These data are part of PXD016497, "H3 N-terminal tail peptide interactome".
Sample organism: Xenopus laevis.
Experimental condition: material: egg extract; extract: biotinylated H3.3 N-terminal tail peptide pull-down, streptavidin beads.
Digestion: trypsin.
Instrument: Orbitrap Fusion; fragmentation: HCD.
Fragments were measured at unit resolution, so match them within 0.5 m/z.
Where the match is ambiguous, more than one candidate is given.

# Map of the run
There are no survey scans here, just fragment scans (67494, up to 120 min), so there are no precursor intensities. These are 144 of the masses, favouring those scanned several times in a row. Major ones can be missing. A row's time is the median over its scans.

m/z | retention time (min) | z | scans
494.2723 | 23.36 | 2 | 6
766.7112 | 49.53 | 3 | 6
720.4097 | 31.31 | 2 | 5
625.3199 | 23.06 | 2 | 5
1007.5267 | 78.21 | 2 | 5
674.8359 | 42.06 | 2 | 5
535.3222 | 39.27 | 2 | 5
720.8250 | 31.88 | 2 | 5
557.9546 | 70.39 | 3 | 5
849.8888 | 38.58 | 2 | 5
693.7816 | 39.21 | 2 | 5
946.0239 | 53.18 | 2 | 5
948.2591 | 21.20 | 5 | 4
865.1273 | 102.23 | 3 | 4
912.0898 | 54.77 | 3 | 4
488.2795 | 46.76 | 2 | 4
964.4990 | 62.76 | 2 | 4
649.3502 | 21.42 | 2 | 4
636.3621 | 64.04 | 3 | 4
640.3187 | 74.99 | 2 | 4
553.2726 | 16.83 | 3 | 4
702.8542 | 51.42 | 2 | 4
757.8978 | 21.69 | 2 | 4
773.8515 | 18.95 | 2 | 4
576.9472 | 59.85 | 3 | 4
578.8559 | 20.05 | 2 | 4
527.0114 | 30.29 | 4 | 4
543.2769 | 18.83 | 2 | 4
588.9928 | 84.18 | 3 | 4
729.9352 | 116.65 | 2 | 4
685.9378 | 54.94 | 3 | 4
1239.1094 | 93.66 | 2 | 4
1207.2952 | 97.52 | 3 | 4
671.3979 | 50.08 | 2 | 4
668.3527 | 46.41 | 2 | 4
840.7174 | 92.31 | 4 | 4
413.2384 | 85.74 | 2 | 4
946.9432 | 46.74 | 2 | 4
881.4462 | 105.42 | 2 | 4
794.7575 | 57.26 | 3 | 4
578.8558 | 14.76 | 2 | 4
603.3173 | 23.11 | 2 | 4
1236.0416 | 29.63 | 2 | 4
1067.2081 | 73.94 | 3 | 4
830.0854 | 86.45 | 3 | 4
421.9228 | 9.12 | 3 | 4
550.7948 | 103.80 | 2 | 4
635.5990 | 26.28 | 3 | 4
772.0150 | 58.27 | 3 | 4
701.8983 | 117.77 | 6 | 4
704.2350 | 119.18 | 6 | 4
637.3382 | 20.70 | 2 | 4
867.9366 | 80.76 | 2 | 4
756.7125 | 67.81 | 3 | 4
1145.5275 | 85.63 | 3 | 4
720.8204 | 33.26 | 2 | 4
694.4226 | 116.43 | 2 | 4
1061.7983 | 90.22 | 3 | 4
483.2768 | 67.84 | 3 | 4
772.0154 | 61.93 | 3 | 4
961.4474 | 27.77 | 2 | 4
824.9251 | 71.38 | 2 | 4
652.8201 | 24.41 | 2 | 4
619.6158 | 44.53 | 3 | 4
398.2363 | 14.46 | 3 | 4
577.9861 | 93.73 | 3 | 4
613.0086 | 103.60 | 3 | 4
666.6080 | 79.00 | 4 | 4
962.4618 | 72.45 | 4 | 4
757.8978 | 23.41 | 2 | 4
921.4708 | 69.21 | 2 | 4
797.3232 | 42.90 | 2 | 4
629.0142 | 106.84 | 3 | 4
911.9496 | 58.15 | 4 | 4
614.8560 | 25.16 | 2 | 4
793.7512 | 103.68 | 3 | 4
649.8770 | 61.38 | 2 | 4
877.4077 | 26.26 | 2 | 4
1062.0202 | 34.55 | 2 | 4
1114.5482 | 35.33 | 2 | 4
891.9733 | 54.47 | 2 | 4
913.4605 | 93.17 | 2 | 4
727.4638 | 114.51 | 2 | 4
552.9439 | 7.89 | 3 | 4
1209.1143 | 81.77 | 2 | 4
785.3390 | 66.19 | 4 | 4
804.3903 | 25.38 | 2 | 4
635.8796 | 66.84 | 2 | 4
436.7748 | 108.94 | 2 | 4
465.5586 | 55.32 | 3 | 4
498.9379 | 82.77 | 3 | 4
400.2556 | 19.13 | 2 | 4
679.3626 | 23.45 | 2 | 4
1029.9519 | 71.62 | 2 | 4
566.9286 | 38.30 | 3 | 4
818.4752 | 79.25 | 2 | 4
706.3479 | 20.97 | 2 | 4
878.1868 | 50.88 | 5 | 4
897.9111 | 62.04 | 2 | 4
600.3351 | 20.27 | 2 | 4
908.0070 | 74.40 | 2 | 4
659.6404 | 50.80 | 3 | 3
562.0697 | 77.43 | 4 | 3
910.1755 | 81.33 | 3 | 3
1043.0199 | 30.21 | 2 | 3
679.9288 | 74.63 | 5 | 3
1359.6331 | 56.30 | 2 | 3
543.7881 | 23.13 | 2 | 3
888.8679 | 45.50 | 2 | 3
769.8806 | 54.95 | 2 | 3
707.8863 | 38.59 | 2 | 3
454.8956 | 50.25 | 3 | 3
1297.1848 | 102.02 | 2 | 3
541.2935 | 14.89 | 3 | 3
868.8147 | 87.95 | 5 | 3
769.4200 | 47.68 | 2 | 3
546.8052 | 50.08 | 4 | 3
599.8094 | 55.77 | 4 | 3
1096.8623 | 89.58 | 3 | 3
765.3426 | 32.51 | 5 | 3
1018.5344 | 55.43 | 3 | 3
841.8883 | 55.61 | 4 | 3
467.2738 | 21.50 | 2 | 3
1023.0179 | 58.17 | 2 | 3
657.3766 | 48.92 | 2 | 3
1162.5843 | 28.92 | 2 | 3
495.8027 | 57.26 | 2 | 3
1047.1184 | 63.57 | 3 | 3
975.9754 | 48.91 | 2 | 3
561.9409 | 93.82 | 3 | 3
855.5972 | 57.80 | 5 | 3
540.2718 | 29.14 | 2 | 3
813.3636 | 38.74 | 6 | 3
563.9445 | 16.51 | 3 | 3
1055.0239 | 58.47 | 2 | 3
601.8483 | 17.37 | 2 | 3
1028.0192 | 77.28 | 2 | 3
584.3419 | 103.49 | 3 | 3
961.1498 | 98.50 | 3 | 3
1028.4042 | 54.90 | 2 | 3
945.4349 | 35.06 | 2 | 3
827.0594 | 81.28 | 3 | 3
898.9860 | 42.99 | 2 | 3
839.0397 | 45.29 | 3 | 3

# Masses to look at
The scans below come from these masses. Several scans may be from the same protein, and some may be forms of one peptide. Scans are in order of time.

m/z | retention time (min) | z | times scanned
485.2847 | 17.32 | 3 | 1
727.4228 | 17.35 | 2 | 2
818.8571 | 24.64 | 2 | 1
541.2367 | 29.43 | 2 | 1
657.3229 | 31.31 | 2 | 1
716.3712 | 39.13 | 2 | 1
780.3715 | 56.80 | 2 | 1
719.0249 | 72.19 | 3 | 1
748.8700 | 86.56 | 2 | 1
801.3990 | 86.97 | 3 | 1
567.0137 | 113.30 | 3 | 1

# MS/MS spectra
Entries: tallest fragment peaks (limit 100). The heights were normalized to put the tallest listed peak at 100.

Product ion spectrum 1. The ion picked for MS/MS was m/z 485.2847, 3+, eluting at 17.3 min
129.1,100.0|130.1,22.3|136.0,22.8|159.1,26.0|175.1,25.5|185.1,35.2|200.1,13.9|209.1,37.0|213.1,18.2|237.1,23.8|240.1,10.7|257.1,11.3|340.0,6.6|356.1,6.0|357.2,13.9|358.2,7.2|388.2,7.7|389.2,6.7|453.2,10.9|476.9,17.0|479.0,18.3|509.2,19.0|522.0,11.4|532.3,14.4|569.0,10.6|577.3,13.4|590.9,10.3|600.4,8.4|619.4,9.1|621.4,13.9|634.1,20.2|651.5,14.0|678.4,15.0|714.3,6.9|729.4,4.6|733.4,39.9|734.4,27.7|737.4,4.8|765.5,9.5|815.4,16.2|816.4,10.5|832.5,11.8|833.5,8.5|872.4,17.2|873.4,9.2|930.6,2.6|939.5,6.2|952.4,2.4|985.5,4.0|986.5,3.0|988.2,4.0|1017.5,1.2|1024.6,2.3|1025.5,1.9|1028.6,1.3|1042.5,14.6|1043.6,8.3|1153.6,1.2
Best match: VLAQGLGTNDKPLK
Match confidence: very high, 99%
Annotation: {"y1-H2O": 129.1, "a2": 185.1, "b2": 213.1, "y8": 872.4, "y7": 815.4, "y13++": 678.4, "y10": 1042.5, "y12++": 621.4, "y3": 357.2, "y10++": 522.0, "y7 13C": 816.4, "y8 13C": 873.4, "y5": 600.4, "y10 13C": 1043.6, "y6": 714.3, "y9": 985.5, "y9 13C": 986.5, "b10-NH3": 952.4, "y10-H2O": 1024.6, "y10-H2O 13C": 1025.5}

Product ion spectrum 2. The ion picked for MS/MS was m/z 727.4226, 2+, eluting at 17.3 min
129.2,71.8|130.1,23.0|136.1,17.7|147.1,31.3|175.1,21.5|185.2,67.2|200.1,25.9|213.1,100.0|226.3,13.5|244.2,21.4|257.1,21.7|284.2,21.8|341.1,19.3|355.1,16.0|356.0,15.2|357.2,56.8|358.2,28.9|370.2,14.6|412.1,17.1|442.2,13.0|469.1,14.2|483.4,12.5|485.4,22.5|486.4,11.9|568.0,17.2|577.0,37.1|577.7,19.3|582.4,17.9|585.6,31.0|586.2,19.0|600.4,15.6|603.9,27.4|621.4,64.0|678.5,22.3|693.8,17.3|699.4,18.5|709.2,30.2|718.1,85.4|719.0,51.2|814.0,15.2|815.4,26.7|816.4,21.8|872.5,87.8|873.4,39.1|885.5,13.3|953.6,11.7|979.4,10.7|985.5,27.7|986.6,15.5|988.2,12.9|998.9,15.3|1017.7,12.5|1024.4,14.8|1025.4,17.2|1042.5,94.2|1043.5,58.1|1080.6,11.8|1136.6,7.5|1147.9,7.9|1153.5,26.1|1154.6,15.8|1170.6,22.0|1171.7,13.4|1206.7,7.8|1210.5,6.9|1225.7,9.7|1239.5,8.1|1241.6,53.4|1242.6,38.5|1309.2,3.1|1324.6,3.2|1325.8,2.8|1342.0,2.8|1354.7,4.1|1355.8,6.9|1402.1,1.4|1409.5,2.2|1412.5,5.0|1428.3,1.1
Same neutral mass as scan 1, at another charge and at about the same time. The peaks in common include scan 1's b2, y3, y5, y7, y8, y9, y10 and y12++.
Best match: VLAQGLGTNDKPLK
Match confidence: very high, 98%
Annotation: {"b2": 213.1, "y10": 1042.5, "y8": 872.5, "precursor-H2O++": 718.1, "y1-H2O": 129.2, "a2": 185.2, "y12++": 621.4, "y10 13C": 1043.5, "y3": 357.2, "y12": 1241.6, "y8 13C": 873.4, "y12 13C": 1242.6, "y1": 147.1, "y9": 985.5, "y7": 815.4, "y4": 485.4, "y11": 1170.6, "b3": 284.2, "b6": 582.4, "b4": 412.1, "y5": 600.4, "y9 13C": 986.6, "b5": 469.1, "y11 13C": 1171.7, "b11-NH3": 1080.6, "y13": 1354.7}

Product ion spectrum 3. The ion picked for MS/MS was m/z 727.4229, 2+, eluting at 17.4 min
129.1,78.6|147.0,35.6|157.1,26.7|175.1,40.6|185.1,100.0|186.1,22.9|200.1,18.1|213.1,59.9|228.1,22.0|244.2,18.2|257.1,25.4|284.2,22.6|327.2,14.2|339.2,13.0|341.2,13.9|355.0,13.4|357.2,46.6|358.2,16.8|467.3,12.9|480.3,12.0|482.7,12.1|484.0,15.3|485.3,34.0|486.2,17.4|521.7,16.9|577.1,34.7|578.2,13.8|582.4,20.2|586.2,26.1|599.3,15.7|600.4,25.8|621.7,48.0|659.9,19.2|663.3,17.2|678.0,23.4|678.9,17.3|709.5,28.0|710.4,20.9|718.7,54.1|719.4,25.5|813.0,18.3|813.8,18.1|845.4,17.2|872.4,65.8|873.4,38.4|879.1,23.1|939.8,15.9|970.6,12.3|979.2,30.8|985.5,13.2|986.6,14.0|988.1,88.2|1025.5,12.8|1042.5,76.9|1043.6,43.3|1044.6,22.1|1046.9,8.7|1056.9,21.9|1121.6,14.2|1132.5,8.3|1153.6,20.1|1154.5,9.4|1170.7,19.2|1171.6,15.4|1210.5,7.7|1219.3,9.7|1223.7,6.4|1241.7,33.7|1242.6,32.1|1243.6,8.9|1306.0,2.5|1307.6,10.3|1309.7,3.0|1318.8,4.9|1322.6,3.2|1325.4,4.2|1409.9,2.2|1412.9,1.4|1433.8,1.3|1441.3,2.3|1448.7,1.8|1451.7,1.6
The same precursor as scan 2 and at about the same time. The peaks in common include that scan's y4, y5, y8, y9, y10, y11, y12 and y12++.
Best match: VLAQGLGTNDKPLK
Match confidence: very high, 99%
Annotation: {"a2": 185.1, "y1-H2O": 129.1, "y10": 1042.5, "y8": 872.4, "b2": 213.1, "precursor-H2O++": 718.7, "y12++": 621.7, "y3": 357.2, "y10 13C": 1043.6, "y8 13C": 873.4, "y1": 147.0, "y4": 485.3, "y12": 1241.7, "y12 13C": 1242.6, "y5": 600.4, "y13++": 678.0, "b3": 284.2, "b6": 582.4, "y11-NH3": 1153.6, "y11": 1170.7, "y10++": 521.7, "y11 13C": 1171.6, "y9": 985.5, "y3-H2O": 339.2, "y4-H2O": 467.3, "y10-NH3": 1025.5, "b13": 1307.6, "y11-NH3 13C": 1154.5, "y12-H2O": 1223.7}

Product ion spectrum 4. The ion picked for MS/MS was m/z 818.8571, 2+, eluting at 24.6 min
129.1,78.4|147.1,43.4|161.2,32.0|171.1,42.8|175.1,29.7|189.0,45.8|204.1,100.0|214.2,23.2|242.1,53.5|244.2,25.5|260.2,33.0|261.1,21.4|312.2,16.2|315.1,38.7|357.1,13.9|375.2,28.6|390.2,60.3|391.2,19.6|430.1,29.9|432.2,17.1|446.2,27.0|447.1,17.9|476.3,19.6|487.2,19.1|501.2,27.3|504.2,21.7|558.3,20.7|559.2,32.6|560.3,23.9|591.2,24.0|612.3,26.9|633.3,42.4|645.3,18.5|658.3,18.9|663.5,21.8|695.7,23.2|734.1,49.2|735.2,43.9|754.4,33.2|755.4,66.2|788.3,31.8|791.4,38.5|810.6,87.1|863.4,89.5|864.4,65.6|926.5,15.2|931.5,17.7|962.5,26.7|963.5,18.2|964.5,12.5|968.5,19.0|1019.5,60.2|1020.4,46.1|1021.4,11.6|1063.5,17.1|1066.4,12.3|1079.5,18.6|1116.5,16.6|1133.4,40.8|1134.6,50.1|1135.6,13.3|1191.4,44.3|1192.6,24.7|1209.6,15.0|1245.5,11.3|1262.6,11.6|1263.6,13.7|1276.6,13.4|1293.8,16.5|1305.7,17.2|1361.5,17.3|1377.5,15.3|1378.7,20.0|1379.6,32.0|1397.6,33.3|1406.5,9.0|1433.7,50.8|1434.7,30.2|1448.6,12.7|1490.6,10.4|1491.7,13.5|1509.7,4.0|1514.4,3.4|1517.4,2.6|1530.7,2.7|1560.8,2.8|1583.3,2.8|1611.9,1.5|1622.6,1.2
Best match: TSADENGVETNEWGK
Match confidence: very high, 99%
Annotation: {"y2": 204.1, "y7": 863.4, "y1-H2O": 129.1, "y3": 390.2, "y9": 1019.5, "b3-H2O": 242.1, "b13": 1433.7, "y6": 734.1, "y9 13C": 1020.4, "b2": 189.0, "y1": 147.1, "b2-H2O": 171.1, "y5": 633.3, "y10": 1133.4, "b3": 260.2, "a2": 161.2, "b13 13C": 1434.7, "b4": 375.2, "y4-H2O or y9-H2O++": 501.2, "y8": 962.5, "b5": 504.2, "y3 13C": 391.2, "b7-NH3": 658.3, "y8 13C": 963.5, "y7++": 432.2, "y10-NH3": 1116.5, "y12": 1377.5, "b4-H2O": 357.1, "y13": 1448.6, "y11": 1262.6, "y11-NH3": 1245.5, "b14": 1490.6}

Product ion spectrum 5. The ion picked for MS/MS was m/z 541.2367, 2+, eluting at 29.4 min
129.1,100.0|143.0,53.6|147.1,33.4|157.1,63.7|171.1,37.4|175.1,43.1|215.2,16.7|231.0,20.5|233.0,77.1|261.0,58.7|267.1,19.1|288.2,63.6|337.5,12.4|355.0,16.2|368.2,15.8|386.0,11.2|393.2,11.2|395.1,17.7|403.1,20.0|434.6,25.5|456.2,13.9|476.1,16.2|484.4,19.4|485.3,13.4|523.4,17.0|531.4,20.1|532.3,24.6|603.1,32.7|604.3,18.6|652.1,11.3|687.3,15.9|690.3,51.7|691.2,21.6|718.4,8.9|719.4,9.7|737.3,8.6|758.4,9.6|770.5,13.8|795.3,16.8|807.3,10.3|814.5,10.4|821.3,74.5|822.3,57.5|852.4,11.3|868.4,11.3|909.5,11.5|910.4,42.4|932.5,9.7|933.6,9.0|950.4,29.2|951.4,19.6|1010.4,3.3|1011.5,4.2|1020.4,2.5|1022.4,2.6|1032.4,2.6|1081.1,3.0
Best match: MEMSAEDLR
Match confidence: very high, 99%
Annotation: {"a2": 233.0, "y7": 821.3, "y1-H2O": 157.1, "y2": 288.2, "b2": 261.0, "y6": 690.3, "y1": 175.1, "y5": 603.1, "y8": 950.4, "y6 13C": 691.2, "y3": 403.1, "y8 13C": 951.4, "y3-NH3": 386.0}

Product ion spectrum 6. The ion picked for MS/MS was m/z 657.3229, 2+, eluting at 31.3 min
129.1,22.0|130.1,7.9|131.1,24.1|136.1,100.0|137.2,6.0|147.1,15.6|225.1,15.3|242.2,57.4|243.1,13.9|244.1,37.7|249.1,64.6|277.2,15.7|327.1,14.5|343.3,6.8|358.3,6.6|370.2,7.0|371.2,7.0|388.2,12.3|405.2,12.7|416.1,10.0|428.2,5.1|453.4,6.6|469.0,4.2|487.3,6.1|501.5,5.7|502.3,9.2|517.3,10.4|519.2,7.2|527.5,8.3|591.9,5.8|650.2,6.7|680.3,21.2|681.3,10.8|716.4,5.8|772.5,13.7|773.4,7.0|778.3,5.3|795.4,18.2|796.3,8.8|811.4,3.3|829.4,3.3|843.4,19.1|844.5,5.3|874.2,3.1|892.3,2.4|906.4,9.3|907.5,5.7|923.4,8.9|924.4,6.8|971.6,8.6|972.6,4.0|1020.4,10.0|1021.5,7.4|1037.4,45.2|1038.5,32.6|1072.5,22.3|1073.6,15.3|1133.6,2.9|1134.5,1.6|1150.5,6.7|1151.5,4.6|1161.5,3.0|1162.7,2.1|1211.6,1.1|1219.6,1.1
Best match: YLNQDYEQLK
Match confidence: very high, 99%
Annotation: {"a2": 249.1, "y2-H2O": 242.2, "y8": 1037.4, "y8 13C": 1038.5, "y1-H2O": 129.1, "y5": 680.3, "y6": 795.4, "b2": 277.2, "y1": 147.1, "y3": 388.2, "y5 13C": 681.3, "y4": 517.3, "y8-NH3": 1020.4, "y7-NH3": 906.4, "b4-NH3": 502.3, "y7": 923.4, "y6 13C": 796.3, "y8-NH3 13C": 1021.5, "b4": 519.2, "y3-H2O": 370.2, "y7-NH3 13C": 907.5, "y6-NH3": 778.3, "y9-NH3": 1133.6, "y9-NH3 13C": 1134.5}

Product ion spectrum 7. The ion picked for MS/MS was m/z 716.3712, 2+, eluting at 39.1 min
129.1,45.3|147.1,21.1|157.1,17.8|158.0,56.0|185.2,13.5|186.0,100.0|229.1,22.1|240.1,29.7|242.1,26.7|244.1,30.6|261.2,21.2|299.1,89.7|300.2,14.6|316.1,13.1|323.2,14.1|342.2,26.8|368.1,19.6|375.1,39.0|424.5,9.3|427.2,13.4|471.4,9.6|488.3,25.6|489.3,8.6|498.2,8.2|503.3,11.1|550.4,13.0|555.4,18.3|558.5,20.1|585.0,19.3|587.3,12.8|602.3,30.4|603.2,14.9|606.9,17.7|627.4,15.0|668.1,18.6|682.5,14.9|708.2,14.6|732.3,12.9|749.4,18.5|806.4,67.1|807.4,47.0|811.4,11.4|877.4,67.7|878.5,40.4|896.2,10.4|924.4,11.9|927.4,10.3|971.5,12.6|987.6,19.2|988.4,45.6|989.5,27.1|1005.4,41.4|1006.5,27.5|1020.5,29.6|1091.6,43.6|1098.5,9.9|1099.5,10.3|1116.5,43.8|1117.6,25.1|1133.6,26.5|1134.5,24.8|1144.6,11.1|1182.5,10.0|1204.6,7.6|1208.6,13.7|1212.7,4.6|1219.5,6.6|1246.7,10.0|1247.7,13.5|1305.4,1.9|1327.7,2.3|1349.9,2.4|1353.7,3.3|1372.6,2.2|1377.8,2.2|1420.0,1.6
Best match: NALQQAGFNLNNK
Match confidence: very high, 99%
Annotation: {"b2": 186.0, "b3": 299.1, "y8": 877.4, "y7": 806.4, "a2": 158.0, "y9-NH3": 988.4, "y1-H2O": 129.1, "y10-NH3": 1116.5, "y9": 1005.4, "y8 13C": 878.5, "y3": 375.1, "y2-NH3": 244.1, "y5": 602.3, "y9 13C": 1006.5, "y9-NH3 13C": 989.5, "y10": 1133.6, "y4": 488.3, "y10-NH3 13C": 1117.6, "y2": 261.2, "y1": 147.1, "y6": 749.4, "b5": 555.4, "y5 13C": 603.2, "b4": 427.2, "y9++": 503.3, "b9-NH3": 927.4, "y11": 1246.7, "y4 13C": 489.3}

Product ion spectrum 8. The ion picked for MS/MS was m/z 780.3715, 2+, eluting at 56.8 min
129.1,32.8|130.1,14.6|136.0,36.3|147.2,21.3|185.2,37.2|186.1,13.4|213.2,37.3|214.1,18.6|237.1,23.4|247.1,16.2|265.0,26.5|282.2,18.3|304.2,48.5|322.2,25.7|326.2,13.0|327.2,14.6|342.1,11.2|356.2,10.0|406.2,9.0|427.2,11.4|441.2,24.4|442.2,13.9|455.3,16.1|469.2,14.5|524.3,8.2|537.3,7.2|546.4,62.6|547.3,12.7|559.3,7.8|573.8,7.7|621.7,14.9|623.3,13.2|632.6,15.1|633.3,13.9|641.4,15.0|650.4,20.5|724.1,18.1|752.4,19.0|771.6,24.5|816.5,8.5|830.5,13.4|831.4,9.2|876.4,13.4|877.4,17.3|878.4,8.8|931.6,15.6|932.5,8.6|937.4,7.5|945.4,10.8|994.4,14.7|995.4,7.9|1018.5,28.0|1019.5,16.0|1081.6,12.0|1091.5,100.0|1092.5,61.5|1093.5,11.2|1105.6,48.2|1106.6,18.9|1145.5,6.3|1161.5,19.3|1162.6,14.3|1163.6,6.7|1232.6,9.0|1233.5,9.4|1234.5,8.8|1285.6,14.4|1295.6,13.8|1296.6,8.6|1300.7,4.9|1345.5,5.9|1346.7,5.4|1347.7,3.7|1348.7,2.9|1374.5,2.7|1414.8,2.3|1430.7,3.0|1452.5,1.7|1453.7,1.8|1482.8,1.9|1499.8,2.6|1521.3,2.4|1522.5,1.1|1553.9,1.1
Best match: YTGFPGAQDYLAEK
Match confidence: very high, 99%
Annotation: {"y10": 1091.5, "y10++": 546.4, "y10 13C": 1092.5, "b3-H2O": 304.2, "y1-H2O": 129.1, "b2": 265.0, "b3": 322.2, "precursor-H2O++": 771.6, "a4": 441.2, "a2": 237.1, "y1": 147.2, "b2-H2O": 247.1, "y9": 994.4, "b4": 469.2, "y12": 1295.6, "y5 or b6": 623.3, "y12 13C": 1296.6, "y9 13C": 995.4, "y10-H2O++": 537.3}

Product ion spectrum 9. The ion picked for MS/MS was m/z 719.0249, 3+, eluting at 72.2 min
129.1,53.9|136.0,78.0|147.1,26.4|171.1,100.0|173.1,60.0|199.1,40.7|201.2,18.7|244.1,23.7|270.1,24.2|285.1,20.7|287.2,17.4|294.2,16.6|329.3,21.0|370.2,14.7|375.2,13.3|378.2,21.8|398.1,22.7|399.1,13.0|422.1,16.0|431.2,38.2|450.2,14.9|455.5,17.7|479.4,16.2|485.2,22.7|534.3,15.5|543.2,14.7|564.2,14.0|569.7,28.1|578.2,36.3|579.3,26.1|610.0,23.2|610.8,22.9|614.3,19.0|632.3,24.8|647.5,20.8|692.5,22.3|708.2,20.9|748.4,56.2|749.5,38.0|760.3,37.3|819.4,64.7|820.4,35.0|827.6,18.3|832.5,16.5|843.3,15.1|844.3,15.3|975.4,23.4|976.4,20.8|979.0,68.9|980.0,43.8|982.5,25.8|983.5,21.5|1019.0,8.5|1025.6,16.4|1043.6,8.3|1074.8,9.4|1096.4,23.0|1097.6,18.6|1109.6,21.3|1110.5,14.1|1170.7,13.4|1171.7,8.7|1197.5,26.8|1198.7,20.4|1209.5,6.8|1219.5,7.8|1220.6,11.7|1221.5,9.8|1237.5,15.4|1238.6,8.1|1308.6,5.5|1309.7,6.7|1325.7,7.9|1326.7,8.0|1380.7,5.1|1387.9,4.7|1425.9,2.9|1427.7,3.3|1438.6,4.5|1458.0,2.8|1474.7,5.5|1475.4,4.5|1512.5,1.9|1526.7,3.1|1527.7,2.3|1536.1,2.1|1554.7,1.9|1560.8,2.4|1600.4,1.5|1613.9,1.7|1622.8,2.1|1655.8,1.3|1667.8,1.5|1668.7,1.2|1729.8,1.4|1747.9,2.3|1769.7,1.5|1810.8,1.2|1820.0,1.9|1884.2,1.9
Best match: VVPGDQSFQTNYAGIFHFK
Match confidence: very high, 99%
Annotation: {"a2": 171.1, "immonium Y": 136.0, "y17++": 979.0, "y7": 819.4, "y6": 748.4, "y1-H2O": 129.1, "b2": 199.1, "y3": 431.2, "y4": 578.2, "y7 13C": 820.4, "y10": 1197.5, "y1": 147.1, "y8": 982.5, "y9": 1096.4, "y10 13C": 1198.7, "y9 13C": 1097.6, "y2": 294.2, "y14++": 844.3, "b5-H2O": 450.2, "y11 13C": 1326.7, "y11": 1325.7, "b15-NH3": 1560.8}

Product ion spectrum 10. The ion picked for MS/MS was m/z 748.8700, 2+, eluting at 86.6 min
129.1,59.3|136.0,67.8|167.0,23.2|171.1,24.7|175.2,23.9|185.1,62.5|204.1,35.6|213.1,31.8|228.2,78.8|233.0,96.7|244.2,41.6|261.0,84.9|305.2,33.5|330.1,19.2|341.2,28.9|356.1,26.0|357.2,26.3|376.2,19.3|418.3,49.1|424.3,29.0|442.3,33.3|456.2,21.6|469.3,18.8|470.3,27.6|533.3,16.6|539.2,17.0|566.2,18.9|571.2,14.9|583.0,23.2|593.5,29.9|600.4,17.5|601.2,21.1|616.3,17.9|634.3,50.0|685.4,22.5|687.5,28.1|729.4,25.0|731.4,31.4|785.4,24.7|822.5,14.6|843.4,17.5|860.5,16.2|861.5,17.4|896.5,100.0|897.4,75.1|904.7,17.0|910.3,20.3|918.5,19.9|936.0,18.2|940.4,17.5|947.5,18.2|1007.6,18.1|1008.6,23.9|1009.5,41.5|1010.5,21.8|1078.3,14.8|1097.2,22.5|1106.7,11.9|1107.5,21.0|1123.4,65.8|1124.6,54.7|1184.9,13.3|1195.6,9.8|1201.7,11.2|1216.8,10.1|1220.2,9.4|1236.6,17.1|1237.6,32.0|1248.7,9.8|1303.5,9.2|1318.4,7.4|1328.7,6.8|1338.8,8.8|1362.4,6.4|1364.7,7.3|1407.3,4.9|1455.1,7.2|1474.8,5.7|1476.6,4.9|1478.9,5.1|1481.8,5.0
Best match: EMINLFDTDLTGK
Match confidence: very high, 99%
Annotation: {"y8": 896.5, "a2": 233.0, "b2": 261.0, "y10": 1123.4, "y1-H2O": 129.1, "y10 13C": 1124.6, "y6": 634.3, "y4": 418.3, "y9": 1009.5, "y2": 204.1, "y3": 305.2, "b4-H2O": 470.3, "b3-H2O": 356.1, "y9 13C": 1010.5, "b5": 601.2, "y6-H2O": 616.3, "y11": 1236.6, "y5": 533.3}

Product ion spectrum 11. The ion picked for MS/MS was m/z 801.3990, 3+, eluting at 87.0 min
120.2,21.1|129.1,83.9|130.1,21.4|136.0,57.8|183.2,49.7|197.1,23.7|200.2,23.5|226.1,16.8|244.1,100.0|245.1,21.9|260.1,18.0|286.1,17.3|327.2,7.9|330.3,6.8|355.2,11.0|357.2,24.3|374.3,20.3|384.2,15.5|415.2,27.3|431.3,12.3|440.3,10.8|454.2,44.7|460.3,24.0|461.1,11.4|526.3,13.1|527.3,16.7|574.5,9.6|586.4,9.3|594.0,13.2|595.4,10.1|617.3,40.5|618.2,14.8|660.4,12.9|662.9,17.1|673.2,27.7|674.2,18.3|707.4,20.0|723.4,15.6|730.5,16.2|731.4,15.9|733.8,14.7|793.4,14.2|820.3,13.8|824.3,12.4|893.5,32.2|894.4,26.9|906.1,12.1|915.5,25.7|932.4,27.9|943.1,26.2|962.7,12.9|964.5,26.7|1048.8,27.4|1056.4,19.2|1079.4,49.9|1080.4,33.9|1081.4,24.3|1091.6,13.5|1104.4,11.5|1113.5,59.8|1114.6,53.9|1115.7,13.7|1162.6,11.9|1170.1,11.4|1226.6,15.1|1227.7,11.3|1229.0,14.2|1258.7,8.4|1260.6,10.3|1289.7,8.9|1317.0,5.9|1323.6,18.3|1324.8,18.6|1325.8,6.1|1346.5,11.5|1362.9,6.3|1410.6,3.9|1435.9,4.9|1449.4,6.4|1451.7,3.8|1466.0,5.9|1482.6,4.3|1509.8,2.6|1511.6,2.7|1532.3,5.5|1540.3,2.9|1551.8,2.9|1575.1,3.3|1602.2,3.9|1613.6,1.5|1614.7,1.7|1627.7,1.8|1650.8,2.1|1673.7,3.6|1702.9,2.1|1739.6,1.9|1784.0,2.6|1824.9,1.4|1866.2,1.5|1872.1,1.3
Best match: MKPMGEEEFPIGYYLYPIPK
Match confidence: very high, 99%
Annotation: {"y2": 244.1, "y1-H2O": 129.1, "y9": 1113.5, "immonium Y": 136.0, "b9": 1079.4, "y4": 454.2, "y5": 617.3, "b9 13C": 1080.4, "y7": 893.5, "b8": 932.4, "y3 or b3": 357.2, "y11 13C": 1324.8, "y11": 1323.6, "b2": 260.1, "y11++": 662.9, "y2-H2O": 226.1, "b5-H2O": 527.3, "y6": 730.5, "y10": 1226.6, "y5 13C": 618.2, "b12": 1346.5, "y10 13C": 1227.7, "b13": 1509.8}

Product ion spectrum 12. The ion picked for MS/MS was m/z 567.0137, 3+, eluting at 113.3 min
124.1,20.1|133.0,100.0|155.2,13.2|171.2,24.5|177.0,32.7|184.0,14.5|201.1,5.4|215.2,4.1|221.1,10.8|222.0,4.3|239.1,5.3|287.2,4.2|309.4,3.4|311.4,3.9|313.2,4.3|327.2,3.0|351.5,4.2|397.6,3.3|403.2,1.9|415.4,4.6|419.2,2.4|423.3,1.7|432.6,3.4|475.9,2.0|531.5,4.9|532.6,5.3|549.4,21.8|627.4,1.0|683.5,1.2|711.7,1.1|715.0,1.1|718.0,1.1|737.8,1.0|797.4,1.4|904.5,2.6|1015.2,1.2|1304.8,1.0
Best match: none found

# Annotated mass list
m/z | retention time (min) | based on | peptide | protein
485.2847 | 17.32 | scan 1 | VLAQGLGTNDKPLK | capn8.3.L
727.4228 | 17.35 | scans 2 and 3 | VLAQGLGTNDKPLK | capn8.3.L
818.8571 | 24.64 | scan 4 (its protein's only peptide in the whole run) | TSADENGVETNEWGK | Dynamin-1-like protein (A0A974D8F8) (rests on one peptide)
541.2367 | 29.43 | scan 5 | MEMSAEDLR | capn8.3.L
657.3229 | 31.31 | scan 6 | YLNQDYEQLK | capn8.3.L
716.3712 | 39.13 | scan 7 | NALQQAGFNLNNK | capn8.3.L
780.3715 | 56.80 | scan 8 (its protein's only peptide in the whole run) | YTGFPGAQDYLAEK | Histone-lysine N-methyltransferase SETD1B-like isoform X1 (A0A8J1L2W3) (rests on one peptide)
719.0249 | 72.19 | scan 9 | VVPGDQSFQTNYAGIFHFK | capn8.3.L
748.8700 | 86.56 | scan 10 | EMINLFDTDLTGK | capn8.3.L
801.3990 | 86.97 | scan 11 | MKPMGEEEFPIGYYLYPIPK | capn8.3.L
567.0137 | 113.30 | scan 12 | unknown | -

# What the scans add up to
- Scans 1, 2, 3, 5, 6, 7, 9, 10 and 11: 7 peptides of Calpain 8 gene 3 L homeolog (capn8.3.L, Q8AVE8). These scans cover residues 13-36, 124-142, 420-439, 547-555, 580-592 and 630-642 of its 701 residues.